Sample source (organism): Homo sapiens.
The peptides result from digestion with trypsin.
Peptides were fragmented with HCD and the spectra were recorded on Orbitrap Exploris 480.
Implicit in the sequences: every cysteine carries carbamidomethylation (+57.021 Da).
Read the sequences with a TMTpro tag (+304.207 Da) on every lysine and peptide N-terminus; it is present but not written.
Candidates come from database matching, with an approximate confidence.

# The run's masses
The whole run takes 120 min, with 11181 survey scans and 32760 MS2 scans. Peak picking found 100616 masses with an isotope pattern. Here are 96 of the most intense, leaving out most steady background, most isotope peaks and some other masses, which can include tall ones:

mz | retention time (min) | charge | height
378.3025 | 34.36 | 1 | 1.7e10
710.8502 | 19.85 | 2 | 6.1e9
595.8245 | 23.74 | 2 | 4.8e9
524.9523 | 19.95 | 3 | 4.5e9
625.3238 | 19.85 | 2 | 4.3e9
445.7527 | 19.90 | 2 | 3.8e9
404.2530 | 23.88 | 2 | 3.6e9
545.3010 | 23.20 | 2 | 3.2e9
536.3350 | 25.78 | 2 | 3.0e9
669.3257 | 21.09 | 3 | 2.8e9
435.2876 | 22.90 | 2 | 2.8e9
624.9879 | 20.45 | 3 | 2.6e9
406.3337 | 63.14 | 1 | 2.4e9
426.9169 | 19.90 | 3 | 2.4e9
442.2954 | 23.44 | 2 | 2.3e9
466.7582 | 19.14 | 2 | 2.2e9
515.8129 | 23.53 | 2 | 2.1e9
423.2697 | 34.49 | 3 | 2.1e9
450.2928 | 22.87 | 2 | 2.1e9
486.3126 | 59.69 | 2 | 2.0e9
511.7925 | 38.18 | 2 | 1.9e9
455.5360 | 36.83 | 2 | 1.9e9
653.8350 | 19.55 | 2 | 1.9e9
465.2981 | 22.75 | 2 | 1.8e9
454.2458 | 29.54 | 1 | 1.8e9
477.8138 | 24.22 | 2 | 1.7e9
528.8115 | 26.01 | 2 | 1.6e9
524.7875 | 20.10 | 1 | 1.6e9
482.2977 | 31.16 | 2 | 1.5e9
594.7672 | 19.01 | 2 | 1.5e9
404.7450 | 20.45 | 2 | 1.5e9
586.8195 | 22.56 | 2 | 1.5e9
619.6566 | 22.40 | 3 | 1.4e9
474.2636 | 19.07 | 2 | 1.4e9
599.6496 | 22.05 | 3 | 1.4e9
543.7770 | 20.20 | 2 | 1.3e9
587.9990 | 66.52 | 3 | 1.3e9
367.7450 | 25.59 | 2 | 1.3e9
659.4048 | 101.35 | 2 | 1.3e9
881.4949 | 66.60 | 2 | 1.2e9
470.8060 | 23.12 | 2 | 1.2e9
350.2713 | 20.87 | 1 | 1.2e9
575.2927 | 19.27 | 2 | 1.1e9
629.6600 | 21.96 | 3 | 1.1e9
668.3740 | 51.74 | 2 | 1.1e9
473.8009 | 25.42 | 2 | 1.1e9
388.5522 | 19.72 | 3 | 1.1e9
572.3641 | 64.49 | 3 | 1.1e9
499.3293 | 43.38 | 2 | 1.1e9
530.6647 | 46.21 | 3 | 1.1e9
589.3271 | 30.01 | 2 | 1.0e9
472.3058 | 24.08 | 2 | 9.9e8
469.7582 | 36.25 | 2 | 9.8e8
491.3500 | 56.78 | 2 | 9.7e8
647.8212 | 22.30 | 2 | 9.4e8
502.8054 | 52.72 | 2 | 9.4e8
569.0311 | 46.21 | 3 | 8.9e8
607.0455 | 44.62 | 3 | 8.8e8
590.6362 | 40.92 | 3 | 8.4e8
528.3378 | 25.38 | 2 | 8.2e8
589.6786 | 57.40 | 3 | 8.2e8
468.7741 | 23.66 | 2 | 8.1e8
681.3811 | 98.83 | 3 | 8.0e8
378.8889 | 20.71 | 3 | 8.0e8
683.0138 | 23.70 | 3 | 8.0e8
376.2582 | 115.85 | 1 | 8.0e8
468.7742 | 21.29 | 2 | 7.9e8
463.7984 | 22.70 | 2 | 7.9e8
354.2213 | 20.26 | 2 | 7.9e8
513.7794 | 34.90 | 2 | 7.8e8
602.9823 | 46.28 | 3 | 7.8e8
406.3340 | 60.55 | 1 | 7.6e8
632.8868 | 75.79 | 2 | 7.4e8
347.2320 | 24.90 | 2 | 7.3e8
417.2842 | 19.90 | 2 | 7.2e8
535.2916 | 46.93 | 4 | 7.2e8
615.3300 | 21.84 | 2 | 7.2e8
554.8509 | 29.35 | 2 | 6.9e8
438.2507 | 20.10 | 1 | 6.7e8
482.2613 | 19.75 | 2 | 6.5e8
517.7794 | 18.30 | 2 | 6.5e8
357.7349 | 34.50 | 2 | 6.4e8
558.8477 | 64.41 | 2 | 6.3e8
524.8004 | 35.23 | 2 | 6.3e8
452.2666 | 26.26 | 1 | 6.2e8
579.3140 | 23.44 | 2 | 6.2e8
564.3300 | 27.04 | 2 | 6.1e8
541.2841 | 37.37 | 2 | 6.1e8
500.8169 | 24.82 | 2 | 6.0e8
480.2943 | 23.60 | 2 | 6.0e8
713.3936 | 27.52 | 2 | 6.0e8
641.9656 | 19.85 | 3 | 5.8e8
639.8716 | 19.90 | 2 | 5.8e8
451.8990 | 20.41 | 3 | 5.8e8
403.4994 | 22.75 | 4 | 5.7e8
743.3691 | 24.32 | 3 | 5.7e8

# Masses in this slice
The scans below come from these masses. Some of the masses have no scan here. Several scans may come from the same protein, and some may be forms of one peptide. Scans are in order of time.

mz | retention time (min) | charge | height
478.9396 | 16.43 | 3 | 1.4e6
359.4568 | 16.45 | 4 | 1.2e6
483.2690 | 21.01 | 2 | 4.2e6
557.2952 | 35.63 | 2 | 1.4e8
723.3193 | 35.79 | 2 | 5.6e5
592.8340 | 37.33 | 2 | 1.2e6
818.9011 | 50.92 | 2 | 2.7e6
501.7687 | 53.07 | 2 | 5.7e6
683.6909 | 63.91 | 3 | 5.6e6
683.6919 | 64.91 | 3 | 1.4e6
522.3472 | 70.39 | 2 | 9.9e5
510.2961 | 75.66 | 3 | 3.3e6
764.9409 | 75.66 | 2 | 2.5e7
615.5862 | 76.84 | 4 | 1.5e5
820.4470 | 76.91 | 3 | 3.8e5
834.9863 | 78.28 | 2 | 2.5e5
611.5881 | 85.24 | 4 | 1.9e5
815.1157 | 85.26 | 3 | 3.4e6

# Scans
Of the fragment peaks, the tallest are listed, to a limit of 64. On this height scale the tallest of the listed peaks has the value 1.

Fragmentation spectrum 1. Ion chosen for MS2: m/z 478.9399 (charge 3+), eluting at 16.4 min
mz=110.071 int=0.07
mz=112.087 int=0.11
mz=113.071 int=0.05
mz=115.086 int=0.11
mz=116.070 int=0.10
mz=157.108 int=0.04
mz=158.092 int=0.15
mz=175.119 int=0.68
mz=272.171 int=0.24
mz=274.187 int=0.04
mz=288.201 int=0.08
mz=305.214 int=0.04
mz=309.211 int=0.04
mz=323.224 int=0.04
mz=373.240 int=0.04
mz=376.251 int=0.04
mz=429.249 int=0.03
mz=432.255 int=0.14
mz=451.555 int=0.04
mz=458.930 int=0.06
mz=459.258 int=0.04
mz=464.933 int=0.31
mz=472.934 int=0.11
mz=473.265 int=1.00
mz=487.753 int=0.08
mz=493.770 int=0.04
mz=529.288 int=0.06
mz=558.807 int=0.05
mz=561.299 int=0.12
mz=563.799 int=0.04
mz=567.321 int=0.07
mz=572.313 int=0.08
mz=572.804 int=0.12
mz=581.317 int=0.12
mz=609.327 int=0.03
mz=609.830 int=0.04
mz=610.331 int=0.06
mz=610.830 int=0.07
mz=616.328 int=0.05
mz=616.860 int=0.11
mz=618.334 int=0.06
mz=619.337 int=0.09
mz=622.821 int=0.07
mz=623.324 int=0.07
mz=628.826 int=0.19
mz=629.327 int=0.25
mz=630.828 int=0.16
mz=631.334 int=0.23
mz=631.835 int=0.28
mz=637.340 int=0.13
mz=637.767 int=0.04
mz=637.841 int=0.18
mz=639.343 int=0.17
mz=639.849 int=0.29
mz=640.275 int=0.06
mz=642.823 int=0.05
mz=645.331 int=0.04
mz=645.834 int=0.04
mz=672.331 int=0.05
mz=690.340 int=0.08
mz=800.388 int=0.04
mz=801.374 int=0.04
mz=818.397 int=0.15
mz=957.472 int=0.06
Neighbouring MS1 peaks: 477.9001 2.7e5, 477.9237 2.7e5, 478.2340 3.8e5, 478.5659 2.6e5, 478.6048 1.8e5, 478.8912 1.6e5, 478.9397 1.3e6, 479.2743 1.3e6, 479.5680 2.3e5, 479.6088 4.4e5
Assignment: RRQEEASVR
Estimated confidence: confident
Assignments: R-NH3 immonium (112.087), y1-H2O (157.108), y1-NH3 (158.092), y1 (175.119), y2 (274.187), intact tag (305.214), b2++ (309.211), b3++ (373.240), b4-NH3++ (429.249), y4 (432.255), p-H2O+++ (472.934), p-NH3+++ (473.265), y8++ (487.753), b5-NH3++ (493.770), b6-NH3++ (529.288), y5 (561.299), b7-H2O++ (572.313), b7-NH3++ (572.804), b7++ (581.317), y6-H2O (672.331), y6 (690.340), y7-H2O (800.388), y7-NH3 (801.374), y7 (818.397), y8-NH3 (957.472)

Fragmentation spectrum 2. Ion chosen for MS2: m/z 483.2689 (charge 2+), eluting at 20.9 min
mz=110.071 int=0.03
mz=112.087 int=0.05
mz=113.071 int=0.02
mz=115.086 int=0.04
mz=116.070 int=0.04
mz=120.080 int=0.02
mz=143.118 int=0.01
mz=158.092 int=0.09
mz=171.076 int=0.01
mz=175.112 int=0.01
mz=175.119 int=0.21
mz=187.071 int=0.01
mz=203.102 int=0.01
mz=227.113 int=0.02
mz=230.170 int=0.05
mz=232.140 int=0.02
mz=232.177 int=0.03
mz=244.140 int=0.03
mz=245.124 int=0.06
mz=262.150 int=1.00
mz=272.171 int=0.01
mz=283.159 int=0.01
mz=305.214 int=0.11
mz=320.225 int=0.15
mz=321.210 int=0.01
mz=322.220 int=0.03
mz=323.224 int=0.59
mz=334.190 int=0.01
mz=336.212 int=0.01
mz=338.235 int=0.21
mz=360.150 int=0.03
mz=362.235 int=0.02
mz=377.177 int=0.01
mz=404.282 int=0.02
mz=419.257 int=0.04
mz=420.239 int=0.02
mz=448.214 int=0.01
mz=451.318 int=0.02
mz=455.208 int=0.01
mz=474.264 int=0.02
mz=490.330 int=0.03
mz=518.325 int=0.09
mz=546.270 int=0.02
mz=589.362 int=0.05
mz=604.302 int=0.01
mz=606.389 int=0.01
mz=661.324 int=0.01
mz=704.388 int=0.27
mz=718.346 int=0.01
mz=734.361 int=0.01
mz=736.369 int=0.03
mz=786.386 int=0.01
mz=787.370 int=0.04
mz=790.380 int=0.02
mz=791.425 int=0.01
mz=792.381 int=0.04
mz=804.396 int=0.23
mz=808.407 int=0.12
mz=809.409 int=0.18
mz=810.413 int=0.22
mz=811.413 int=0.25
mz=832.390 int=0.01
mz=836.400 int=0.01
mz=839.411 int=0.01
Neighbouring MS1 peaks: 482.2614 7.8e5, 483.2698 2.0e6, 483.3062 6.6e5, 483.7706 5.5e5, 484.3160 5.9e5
Assignment: GGVADSR
Estimated confidence: confident
Assignments: R-NH3 immonium (112.087), y1-NH3 (158.092), y1 (175.119), int(AD) (187.071), y2-H2O (244.140), y2-NH3 (245.124), y2 (262.150), intact tag (305.214), y3-NH3 (360.150), b1 (362.235), y3 (377.177), b2 (419.257), y4 (448.214), p-H2O++ (474.264), a3 (490.330), b3 (518.325), b4 (589.362), y6 (604.302), b5 (704.388), b6 (791.425)

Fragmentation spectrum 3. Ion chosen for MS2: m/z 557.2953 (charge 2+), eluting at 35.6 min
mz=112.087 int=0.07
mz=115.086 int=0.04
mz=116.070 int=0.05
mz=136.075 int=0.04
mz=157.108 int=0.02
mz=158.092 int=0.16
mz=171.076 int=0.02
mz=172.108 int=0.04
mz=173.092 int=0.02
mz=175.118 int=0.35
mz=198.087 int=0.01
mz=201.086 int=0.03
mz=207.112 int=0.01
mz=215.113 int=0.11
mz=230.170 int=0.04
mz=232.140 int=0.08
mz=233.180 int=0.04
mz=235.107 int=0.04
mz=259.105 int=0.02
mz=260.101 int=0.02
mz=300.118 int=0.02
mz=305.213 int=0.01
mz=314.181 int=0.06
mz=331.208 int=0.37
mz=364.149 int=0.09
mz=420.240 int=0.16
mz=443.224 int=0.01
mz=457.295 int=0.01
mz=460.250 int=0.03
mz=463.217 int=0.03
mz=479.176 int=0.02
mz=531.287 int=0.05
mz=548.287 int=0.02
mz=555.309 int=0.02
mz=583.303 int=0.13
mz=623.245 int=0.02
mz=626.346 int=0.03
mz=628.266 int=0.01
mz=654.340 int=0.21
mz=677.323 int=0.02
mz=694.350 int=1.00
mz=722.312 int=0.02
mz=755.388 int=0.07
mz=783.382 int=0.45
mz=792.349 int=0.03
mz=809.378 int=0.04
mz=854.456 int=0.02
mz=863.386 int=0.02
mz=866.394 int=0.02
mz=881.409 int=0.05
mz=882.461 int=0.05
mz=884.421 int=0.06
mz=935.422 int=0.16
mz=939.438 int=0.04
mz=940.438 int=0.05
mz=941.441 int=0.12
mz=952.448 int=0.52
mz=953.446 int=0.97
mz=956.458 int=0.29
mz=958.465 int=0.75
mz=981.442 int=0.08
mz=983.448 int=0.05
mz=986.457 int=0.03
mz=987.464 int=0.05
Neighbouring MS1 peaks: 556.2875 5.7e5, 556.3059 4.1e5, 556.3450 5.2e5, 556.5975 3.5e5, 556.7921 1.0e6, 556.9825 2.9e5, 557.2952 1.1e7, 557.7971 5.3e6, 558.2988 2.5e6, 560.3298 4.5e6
Assignment: DYAEVGR
Estimated confidence: confident
Assignments: R-NH3 immonium (112.087), Y immonium (136.075), y1-H2O (157.108), y1-NH3 (158.092), int(AE-CO) (173.092), y1 (175.118), int(AE) (201.086), int(YA-CO) (207.112), y2-NH3 (215.113), y2 (232.140), int(YA) (235.107), intact tag (305.213), y3-NH3 (314.181), y3 (331.208), int(YAE) (364.149), b1 (420.240), y4-NH3 (443.224), y4 (460.250), int(YAEV) (463.217), y5 (531.287), p-H2O++ (548.287), a2 (555.309), b2 (583.303), a3 (626.346), b3 (654.340), y6-NH3 (677.323), y6 (694.350), a4 (755.388), b4 (783.382)

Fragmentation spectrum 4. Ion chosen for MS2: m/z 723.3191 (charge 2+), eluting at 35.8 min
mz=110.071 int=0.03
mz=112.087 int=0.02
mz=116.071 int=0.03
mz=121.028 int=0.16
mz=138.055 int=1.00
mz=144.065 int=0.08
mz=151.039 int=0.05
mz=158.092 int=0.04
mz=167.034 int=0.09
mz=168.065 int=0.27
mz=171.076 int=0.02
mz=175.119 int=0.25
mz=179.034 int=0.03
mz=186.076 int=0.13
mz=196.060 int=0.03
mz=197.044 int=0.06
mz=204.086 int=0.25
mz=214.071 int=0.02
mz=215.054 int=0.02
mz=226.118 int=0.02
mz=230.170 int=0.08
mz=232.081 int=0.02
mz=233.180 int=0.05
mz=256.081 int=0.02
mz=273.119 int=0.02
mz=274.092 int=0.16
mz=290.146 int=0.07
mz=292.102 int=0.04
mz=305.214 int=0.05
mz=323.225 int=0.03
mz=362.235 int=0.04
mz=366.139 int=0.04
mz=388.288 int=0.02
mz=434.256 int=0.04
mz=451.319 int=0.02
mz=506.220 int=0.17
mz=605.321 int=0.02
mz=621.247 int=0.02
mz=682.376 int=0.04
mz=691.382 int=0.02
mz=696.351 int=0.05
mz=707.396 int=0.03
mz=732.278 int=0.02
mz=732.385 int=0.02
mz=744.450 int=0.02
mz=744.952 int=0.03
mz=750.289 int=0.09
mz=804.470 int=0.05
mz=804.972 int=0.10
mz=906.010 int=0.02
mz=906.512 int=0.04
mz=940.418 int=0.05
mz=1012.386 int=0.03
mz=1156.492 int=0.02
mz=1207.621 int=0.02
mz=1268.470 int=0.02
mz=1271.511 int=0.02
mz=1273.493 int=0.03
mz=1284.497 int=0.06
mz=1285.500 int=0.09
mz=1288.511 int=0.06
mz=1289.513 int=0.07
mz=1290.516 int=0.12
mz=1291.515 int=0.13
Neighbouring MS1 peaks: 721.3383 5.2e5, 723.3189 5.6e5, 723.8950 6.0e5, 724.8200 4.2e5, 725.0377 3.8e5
Assignment: EFDEDSEDR
Estimated confidence: confident
Assignments: R-NH3 immonium (112.087), y1-NH3 (158.092), y1 (175.119), y2-NH3 (273.119), y2 (290.146), intact tag (305.214), b1 (434.256), y4 (506.220), y5 (621.247), b3 (696.351), y6-H2O (732.278), y6 (750.289), b5 (940.418), y8 (1012.386), b7 (1156.492), b8 (1271.511)

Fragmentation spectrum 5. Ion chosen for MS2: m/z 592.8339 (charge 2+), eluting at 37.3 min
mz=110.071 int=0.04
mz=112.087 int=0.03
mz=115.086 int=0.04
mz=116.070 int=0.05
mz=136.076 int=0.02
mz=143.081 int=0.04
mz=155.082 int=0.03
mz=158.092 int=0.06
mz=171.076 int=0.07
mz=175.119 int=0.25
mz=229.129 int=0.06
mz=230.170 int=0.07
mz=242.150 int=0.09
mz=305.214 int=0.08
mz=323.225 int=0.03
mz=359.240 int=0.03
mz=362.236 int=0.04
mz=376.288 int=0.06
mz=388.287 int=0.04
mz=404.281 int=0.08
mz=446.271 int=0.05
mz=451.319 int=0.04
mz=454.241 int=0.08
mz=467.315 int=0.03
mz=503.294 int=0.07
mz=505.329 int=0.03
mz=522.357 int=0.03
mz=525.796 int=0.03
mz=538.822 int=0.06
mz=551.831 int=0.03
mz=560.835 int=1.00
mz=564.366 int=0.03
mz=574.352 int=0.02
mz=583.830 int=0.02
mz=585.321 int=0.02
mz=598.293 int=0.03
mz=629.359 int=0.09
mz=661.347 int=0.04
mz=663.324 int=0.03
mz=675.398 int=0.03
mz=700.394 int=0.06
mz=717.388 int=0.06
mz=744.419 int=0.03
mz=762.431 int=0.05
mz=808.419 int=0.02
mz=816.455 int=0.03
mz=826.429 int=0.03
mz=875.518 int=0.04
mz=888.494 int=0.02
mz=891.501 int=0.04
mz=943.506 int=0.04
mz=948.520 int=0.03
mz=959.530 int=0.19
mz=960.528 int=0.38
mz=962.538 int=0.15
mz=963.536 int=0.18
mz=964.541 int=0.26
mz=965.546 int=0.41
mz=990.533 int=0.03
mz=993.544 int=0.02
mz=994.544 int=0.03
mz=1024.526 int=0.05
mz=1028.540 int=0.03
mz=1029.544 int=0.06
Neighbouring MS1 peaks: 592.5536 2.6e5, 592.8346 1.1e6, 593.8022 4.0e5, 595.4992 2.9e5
Assignment: VTSM(+15.99)SLAR
Estimated confidence: fairly confident
Assignments: R-NH3 immonium (112.087), y1-NH3 (158.092), y1 (175.119), y2-NH3 (229.129), intact tag (305.214), y3 (359.240), a1 (376.288), b1 (404.281), y4 (446.271), b2 (505.329), p-CH4SO++ (560.835), a3 (564.366), b3-H2O (574.352), p-H2O++ (583.830), b4-CH4SO (675.398), y7-CH4SO (717.388), b5-CH4SO (762.431), b5-H2O (808.419), b5 (826.429), b6-CH4SO (875.518)

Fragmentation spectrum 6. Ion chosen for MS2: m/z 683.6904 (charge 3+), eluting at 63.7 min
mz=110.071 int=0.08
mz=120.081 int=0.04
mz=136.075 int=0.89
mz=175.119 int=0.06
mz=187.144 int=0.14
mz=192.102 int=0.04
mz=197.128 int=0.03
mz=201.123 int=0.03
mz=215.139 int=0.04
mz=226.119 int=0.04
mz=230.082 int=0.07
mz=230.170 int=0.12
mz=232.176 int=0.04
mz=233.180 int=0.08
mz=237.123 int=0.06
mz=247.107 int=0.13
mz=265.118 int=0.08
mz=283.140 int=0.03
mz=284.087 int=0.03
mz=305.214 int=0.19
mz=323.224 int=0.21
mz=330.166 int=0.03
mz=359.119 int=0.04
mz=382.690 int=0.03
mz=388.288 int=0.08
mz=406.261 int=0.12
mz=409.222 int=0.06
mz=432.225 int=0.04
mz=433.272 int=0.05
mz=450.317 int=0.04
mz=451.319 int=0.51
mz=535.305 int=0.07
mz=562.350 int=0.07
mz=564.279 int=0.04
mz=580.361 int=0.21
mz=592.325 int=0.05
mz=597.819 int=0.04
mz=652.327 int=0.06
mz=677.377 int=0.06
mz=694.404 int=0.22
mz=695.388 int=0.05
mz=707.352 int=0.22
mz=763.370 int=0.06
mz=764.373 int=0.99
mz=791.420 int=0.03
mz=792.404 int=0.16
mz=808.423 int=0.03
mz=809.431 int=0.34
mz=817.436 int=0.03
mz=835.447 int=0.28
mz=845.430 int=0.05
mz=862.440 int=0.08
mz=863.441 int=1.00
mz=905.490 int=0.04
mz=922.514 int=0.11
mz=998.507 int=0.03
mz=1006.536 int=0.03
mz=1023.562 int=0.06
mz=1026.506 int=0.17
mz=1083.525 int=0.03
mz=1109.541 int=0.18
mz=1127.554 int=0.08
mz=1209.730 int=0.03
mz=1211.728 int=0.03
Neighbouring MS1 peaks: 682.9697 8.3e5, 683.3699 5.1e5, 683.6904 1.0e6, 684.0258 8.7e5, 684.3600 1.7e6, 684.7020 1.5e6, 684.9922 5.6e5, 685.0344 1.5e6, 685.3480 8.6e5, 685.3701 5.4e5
Assignment: TEGDGVYTLN(+0.98)NEK
Estimated confidence: tentative
Other candidates: TEGDGVYTLNN(+0.98)EK [tentative]
The peaks do not settle the modification site.
Assignments for the leading candidate: Y immonium (136.075), int(TL-CO) (187.144), int(TL-H2O) (197.128), int(TL) (215.139), int(YT-CO) (237.123), int(YT-H2O) (247.107), int(YT) (265.118), intact tag (305.214), int(TLN(+0.98)) (330.166), int(N(+0.98)NE) (359.119), b1 (406.261), y1 (451.319), b2 (535.305), y2-H2O (562.350), y2 (580.361), b3 (592.325), y3-NH3 (677.377), y3 (694.404), b4 (707.352), b5 (764.373), y4-H2O (791.420), y4-NH3 (792.404), y4 (809.431), a6 (835.447), b6-H2O (845.430), b6 (863.441), y5-NH3 (905.490), y5 (922.514), a7 (998.507), y6-NH3 (1006.536), y6 (1023.562), b7 (1026.506), b8-H2O (1109.541), b8 (1127.554)

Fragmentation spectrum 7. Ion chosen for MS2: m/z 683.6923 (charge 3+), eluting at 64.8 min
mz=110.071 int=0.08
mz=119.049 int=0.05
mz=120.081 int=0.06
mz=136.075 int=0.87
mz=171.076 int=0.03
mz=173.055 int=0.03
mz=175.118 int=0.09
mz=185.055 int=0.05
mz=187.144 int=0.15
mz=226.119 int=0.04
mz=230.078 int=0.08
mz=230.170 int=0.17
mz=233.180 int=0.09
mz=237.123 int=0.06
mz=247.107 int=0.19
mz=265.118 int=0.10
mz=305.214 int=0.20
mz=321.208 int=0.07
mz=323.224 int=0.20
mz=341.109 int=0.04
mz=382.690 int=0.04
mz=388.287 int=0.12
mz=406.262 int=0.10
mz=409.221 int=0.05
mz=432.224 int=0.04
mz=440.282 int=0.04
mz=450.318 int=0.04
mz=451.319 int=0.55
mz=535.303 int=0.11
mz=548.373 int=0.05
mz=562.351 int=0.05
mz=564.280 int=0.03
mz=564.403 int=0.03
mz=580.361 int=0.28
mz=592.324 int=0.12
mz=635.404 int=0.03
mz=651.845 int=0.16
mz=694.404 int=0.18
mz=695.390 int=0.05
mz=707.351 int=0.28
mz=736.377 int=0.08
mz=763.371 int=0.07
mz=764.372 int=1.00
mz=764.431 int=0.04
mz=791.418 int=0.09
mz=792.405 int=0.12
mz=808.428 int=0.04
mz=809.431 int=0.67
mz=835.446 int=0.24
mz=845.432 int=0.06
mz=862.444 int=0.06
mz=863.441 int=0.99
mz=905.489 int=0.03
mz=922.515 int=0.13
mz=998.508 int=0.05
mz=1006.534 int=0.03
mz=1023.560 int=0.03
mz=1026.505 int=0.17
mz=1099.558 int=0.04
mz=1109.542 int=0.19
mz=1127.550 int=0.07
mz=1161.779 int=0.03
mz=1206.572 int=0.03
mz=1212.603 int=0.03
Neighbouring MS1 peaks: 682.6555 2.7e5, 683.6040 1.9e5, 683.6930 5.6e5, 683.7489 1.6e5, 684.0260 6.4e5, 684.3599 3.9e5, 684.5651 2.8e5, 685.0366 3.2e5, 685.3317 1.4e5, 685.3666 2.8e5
Assignment: TEGDGVYTLNN(+0.98)EK
Estimated confidence: tentative
Other candidates: TEGDGVYTLN(+0.98)NEK [tentative]
The peaks do not settle the modification site.
Assignments for the leading candidate: Y immonium (136.075), int(GD) (173.055), int(NN(+0.98)) (230.078), int(YT-CO) (237.123), int(YT-H2O) (247.107), int(YT) (265.118), intact tag (305.214), b1 (406.262), y1 (451.319), b2 (535.303), y2-H2O (562.351), y2 (580.361), b3 (592.324), y3 (695.390), b4 (707.351), a5 (736.377), b5 (764.372), y4-H2O (791.418), y4-NH3 (792.405), y4 (809.431), a6 (835.446), b6-H2O (845.432), b6 (863.441), y5-NH3 (905.489), y5 (922.515), a7 (998.508), y6-NH3 (1006.534), y6 (1023.560), b7 (1026.505), a8 (1099.558), b8-H2O (1109.542), b8 (1127.550)

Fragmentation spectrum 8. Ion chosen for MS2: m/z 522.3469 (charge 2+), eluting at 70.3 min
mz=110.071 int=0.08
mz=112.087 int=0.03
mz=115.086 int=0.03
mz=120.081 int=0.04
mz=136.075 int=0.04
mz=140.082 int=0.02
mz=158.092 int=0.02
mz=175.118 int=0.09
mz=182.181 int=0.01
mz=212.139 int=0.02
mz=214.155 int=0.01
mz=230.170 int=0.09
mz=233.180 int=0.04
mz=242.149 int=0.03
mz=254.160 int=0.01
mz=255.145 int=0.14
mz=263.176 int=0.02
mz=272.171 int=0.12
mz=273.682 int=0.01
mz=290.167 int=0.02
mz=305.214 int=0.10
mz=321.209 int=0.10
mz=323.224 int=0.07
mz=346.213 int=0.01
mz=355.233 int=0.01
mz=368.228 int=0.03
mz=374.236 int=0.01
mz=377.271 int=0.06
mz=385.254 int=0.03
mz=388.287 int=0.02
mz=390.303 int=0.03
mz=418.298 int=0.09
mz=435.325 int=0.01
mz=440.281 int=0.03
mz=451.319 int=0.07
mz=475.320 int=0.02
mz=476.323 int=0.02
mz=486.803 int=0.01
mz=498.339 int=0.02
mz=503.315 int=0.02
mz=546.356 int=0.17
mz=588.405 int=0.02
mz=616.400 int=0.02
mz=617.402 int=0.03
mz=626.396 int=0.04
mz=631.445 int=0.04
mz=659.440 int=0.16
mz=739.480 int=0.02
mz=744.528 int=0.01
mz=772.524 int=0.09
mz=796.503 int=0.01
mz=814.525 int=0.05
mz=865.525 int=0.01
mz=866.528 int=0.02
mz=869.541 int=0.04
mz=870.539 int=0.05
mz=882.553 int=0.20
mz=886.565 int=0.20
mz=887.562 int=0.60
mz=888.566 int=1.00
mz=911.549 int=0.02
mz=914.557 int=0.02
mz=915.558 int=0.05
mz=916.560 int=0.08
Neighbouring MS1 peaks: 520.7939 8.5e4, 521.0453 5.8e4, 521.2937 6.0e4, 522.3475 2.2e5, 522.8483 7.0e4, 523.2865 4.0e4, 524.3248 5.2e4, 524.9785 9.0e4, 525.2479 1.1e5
Assignment: LGALLPR
Estimated confidence: confident
Assignments: R-NH3 immonium (112.087), y1-NH3 (158.092), y1 (175.118), int(GAL) (242.149), y2-H2O (254.160), y2-NH3 (255.145), y2 (272.171), intact tag (305.214), int(GALL) (355.233), y3-NH3 (368.228), y3 (385.254), a1 (390.303), b1 (418.298), b2 (475.320), y4 (498.339), b3 (546.356), y6 (626.396), a4 (631.445), b4 (659.440), a5 (744.528), b5 (772.524)

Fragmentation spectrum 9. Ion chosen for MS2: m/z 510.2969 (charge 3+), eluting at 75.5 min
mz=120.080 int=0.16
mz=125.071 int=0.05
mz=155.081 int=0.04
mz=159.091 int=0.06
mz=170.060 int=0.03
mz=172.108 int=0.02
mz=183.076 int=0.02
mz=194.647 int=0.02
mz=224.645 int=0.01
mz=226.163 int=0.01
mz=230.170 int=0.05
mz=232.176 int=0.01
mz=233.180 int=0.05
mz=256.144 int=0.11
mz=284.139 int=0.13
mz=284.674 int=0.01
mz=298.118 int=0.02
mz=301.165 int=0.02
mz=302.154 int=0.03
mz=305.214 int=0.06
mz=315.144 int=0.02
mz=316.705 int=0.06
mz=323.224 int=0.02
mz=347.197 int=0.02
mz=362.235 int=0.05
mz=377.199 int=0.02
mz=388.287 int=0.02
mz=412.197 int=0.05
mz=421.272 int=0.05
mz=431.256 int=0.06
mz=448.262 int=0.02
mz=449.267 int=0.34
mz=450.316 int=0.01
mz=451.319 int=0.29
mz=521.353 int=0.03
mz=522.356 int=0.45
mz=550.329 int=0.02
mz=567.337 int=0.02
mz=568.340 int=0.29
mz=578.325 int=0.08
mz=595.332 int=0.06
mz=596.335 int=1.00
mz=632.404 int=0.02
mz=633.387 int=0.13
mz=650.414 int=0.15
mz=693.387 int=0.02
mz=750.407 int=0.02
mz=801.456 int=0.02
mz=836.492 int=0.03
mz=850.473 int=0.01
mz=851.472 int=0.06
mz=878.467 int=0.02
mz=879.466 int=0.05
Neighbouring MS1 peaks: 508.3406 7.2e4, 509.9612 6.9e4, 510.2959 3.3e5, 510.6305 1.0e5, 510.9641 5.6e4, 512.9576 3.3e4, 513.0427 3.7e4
Assignment: GSFPWQAK
Estimated confidence: confident
Assignments: F immonium (120.080), W immonium (159.091), y1++ (226.163), int(PW-CO) (256.144), int(PW) (284.139), intact tag (305.214), int(WQ) (315.144), b1 (362.235), int(PWQ) (412.197), a2 (421.272), b2-H2O (431.256), b2 (449.267), y1 (451.319), y2 (522.356), a3 (568.340), b3-H2O (578.325), b3 (596.335), y3-H2O (632.404), y3-NH3 (633.387), y3 (650.414), b4 (693.387), y4 (836.492), a5 (851.472), b5 (879.466)

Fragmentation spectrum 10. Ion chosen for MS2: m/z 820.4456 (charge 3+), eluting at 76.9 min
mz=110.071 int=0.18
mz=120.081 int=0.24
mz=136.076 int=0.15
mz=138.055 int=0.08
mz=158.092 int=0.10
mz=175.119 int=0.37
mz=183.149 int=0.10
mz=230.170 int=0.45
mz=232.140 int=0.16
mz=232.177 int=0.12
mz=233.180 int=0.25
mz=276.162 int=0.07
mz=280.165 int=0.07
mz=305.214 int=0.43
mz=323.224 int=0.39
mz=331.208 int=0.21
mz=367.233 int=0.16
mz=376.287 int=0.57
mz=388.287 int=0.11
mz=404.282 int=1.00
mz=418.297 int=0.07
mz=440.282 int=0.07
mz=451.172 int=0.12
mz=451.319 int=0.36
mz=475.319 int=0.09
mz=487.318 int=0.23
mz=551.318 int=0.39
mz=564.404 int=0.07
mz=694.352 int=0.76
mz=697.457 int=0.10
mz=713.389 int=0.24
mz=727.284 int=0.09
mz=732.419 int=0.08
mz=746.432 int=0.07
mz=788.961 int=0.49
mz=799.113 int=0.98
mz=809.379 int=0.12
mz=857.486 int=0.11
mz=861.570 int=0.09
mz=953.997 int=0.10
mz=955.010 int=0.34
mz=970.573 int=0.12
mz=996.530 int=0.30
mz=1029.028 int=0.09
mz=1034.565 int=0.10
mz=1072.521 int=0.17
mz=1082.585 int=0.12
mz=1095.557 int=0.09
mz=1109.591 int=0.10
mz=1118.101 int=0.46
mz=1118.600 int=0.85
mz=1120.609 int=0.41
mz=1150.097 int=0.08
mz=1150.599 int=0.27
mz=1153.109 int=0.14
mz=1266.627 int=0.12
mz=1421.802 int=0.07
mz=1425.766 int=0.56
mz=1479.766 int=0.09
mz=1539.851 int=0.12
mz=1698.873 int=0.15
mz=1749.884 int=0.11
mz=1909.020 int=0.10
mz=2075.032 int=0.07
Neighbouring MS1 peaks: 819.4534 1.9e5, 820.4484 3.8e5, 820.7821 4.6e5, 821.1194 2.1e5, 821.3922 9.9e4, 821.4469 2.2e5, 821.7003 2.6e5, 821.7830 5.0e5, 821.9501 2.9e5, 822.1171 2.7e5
Relative to scan 3, this peptide measures about 1345.74 Da heavier. Shared peaks include that scan's y1, y2, y3 and y6.
Assignment: VM(+15.99)PICLPSKDYAEVGR
Estimated confidence: confident
Assignments: Y immonium (136.076), y1-NH3 (158.092), y1 (175.119), y2 (232.140), intact tag (305.214), y3 (331.208), a1 (376.287), b1 (404.282), b2-CH4SO (487.318), b2 (551.318), y6 (694.352), b4-CH4SO (697.457), y10++ (713.389), int(PSKD) (732.419), p-CH4SO+++ (799.113), y7 (809.379), b5-CH4SO (857.486), y14++ (955.010), b6-CH4SO (970.573), b6 (1034.565), y10 (1425.766), y12 (1698.873), y14 (1909.020)

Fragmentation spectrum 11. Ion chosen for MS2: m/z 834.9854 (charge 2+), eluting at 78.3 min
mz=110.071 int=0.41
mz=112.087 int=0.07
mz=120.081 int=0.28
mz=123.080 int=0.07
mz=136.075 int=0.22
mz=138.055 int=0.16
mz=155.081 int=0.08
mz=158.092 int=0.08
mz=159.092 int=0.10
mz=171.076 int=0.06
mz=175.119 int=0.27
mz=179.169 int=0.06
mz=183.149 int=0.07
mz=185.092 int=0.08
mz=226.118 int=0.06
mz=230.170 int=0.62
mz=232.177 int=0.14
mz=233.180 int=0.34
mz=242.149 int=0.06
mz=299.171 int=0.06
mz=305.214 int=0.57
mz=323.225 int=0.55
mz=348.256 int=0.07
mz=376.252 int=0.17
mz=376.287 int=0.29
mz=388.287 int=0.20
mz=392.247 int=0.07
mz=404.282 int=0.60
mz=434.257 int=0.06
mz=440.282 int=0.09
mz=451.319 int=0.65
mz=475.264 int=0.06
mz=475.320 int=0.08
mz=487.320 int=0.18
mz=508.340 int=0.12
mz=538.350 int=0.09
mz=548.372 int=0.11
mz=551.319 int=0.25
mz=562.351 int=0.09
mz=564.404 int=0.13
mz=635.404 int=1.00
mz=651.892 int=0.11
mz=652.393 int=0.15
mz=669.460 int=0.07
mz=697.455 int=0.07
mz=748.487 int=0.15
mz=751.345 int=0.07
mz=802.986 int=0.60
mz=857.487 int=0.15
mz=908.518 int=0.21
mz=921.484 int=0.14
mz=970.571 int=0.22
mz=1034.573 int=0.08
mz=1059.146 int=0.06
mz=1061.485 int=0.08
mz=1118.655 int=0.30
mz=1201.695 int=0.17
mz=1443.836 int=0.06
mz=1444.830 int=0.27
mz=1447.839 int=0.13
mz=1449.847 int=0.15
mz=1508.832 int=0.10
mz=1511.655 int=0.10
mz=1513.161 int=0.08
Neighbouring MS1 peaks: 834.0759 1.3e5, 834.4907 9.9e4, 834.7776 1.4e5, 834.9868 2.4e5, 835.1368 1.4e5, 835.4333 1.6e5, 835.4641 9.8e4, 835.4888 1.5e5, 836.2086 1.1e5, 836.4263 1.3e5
Relative to scan 10, this peptide measures about 790.36 Da lighter. The peaks in common include that scan's b1, b2 and b6. Moved by the same mass: scan 10's y10 to 635.404 (y3 here), y12 to 908.518 (y5 here), y14 to 1118.655 (y7 here).
Assignment: VM(+15.99)PICLPSK
Estimated confidence: confident
Assignments: intact tag (305.214), a1 (376.287), b1 (404.282), y1 (451.319), b2-CH4SO (487.320), y2 (538.350), b2 (551.319), y3 (635.404), b4-CH4SO (697.455), y4 (748.487), p-CH4SO++ (802.986), b5-CH4SO (857.487), y5 (908.518), b5 (921.484), b6-CH4SO (970.571), b6 (1034.573), y7 (1118.655), y8-CH4SO (1201.695)

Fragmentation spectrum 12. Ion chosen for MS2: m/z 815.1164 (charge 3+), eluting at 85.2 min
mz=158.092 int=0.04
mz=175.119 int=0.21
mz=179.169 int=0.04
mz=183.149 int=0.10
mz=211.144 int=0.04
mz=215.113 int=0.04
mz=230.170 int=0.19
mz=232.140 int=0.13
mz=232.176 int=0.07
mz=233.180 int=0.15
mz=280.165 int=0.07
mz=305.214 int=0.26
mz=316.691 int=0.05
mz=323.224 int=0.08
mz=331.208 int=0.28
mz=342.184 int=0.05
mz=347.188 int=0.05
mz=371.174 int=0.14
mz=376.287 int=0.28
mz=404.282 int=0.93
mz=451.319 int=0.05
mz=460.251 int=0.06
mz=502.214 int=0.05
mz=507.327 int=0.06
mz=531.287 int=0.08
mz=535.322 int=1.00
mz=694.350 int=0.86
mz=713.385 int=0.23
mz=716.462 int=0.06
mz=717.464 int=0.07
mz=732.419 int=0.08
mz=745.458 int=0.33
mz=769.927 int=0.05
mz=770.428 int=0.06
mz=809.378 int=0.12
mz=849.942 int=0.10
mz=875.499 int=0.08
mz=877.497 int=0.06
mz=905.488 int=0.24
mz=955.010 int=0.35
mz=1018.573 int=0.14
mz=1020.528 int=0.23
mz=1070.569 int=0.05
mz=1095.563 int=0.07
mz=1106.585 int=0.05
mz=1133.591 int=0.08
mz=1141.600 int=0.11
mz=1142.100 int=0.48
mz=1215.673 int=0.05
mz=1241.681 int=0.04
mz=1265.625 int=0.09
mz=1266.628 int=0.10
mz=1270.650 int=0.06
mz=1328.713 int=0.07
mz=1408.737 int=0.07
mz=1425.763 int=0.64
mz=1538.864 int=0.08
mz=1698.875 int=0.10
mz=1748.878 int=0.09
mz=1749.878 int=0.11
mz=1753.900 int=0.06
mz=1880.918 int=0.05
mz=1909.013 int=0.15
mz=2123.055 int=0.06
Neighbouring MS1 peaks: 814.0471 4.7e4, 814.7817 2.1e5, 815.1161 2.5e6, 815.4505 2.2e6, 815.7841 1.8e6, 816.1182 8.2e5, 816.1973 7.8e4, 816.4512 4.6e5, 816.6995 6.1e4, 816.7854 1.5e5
Relative to scan 10, this peptide measures about 15.99 Da lighter. Shared peaks include that scan's y3, y6, y7, y10, y10++, y12, y14 and y14++. Moved by the same mass: that scan's b2 to 535.322, b6 to 1018.573.
Assignment: VMPICLPSKDYAEVGR
Estimated confidence: confident
Assignments: y1-NH3 (158.092), y1 (175.119), int(PI-CO) (183.149), int(PI) (211.144), y2-NH3 (215.113), y2 (232.140), intact tag (305.214), y3 (331.208), int(MPI) (342.184), int(PIC) (371.174), a1 (376.287), b1 (404.282), y4 (460.251), int(MPIC) (502.214), a2 (507.327), y5 (531.287), b2 (535.322), y6 (694.350), y10++ (713.385), a4 (717.464), int(PSKD) (732.419), b4 (745.458), y11++ (769.927), y11++ M+1 (770.428), y7 (809.378), y12++ (849.942), b10++ (875.499), a5 (877.497), b5 (905.488), y14++ (955.010), b6 (1018.573), y15++ (1020.528), y8 (1241.681), y9 (1328.713), y10-NH3 (1408.737), y10 (1425.763), y12 (1698.875), y14 (1909.013)

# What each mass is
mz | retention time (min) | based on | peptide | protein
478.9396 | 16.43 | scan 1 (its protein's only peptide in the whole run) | RRQEEASVR | PPP1R18 (rests on one peptide)
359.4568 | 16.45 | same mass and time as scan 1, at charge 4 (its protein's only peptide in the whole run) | RRQEEASVR | PPP1R18 (rests on one peptide)
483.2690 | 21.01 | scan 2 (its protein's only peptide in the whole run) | GGVADSR | SLC44A1 (rests on one peptide)
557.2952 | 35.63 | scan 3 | DYAEVGR | HP
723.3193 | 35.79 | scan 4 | EFDEDSEDR | SEPTIN9
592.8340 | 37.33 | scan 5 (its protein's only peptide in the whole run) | VTSM(+15.99)SLAR | PLBD2 (rests on one peptide)
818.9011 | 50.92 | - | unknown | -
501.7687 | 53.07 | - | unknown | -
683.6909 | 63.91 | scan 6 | TEGDGVYTLN(+0.98)NEK (site uncertain) | HP
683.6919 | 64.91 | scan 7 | TEGDGVYTLNN(+0.98)EK (site uncertain) | HP
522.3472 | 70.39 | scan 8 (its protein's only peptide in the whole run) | LGALLPR | SLC45A3 (or a close relative) (rests on one peptide)
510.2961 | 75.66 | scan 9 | GSFPWQAK | HP (or a close relative)
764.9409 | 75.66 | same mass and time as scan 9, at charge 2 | GSFPWQAK | HP (or a close relative)
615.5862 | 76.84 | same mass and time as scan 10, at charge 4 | VM(+15.99)PICLPSKDYAEVGR | HP
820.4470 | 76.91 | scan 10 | VM(+15.99)PICLPSKDYAEVGR | HP
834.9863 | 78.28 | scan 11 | VM(+15.99)PICLPSK | HP (or a close relative)
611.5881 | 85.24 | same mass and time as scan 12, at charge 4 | VMPICLPSKDYAEVGR | HP
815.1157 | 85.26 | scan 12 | VMPICLPSKDYAEVGR | HP

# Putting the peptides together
- Scans 3, 6, 7, 9, 10, 11 and 12: 5 peptides of Haptoglobin (HP, P00738). These scans cover residues 119-131, 171-178 and 262-277 of its 406 residues. 2 of the peptides could also come from a close relative.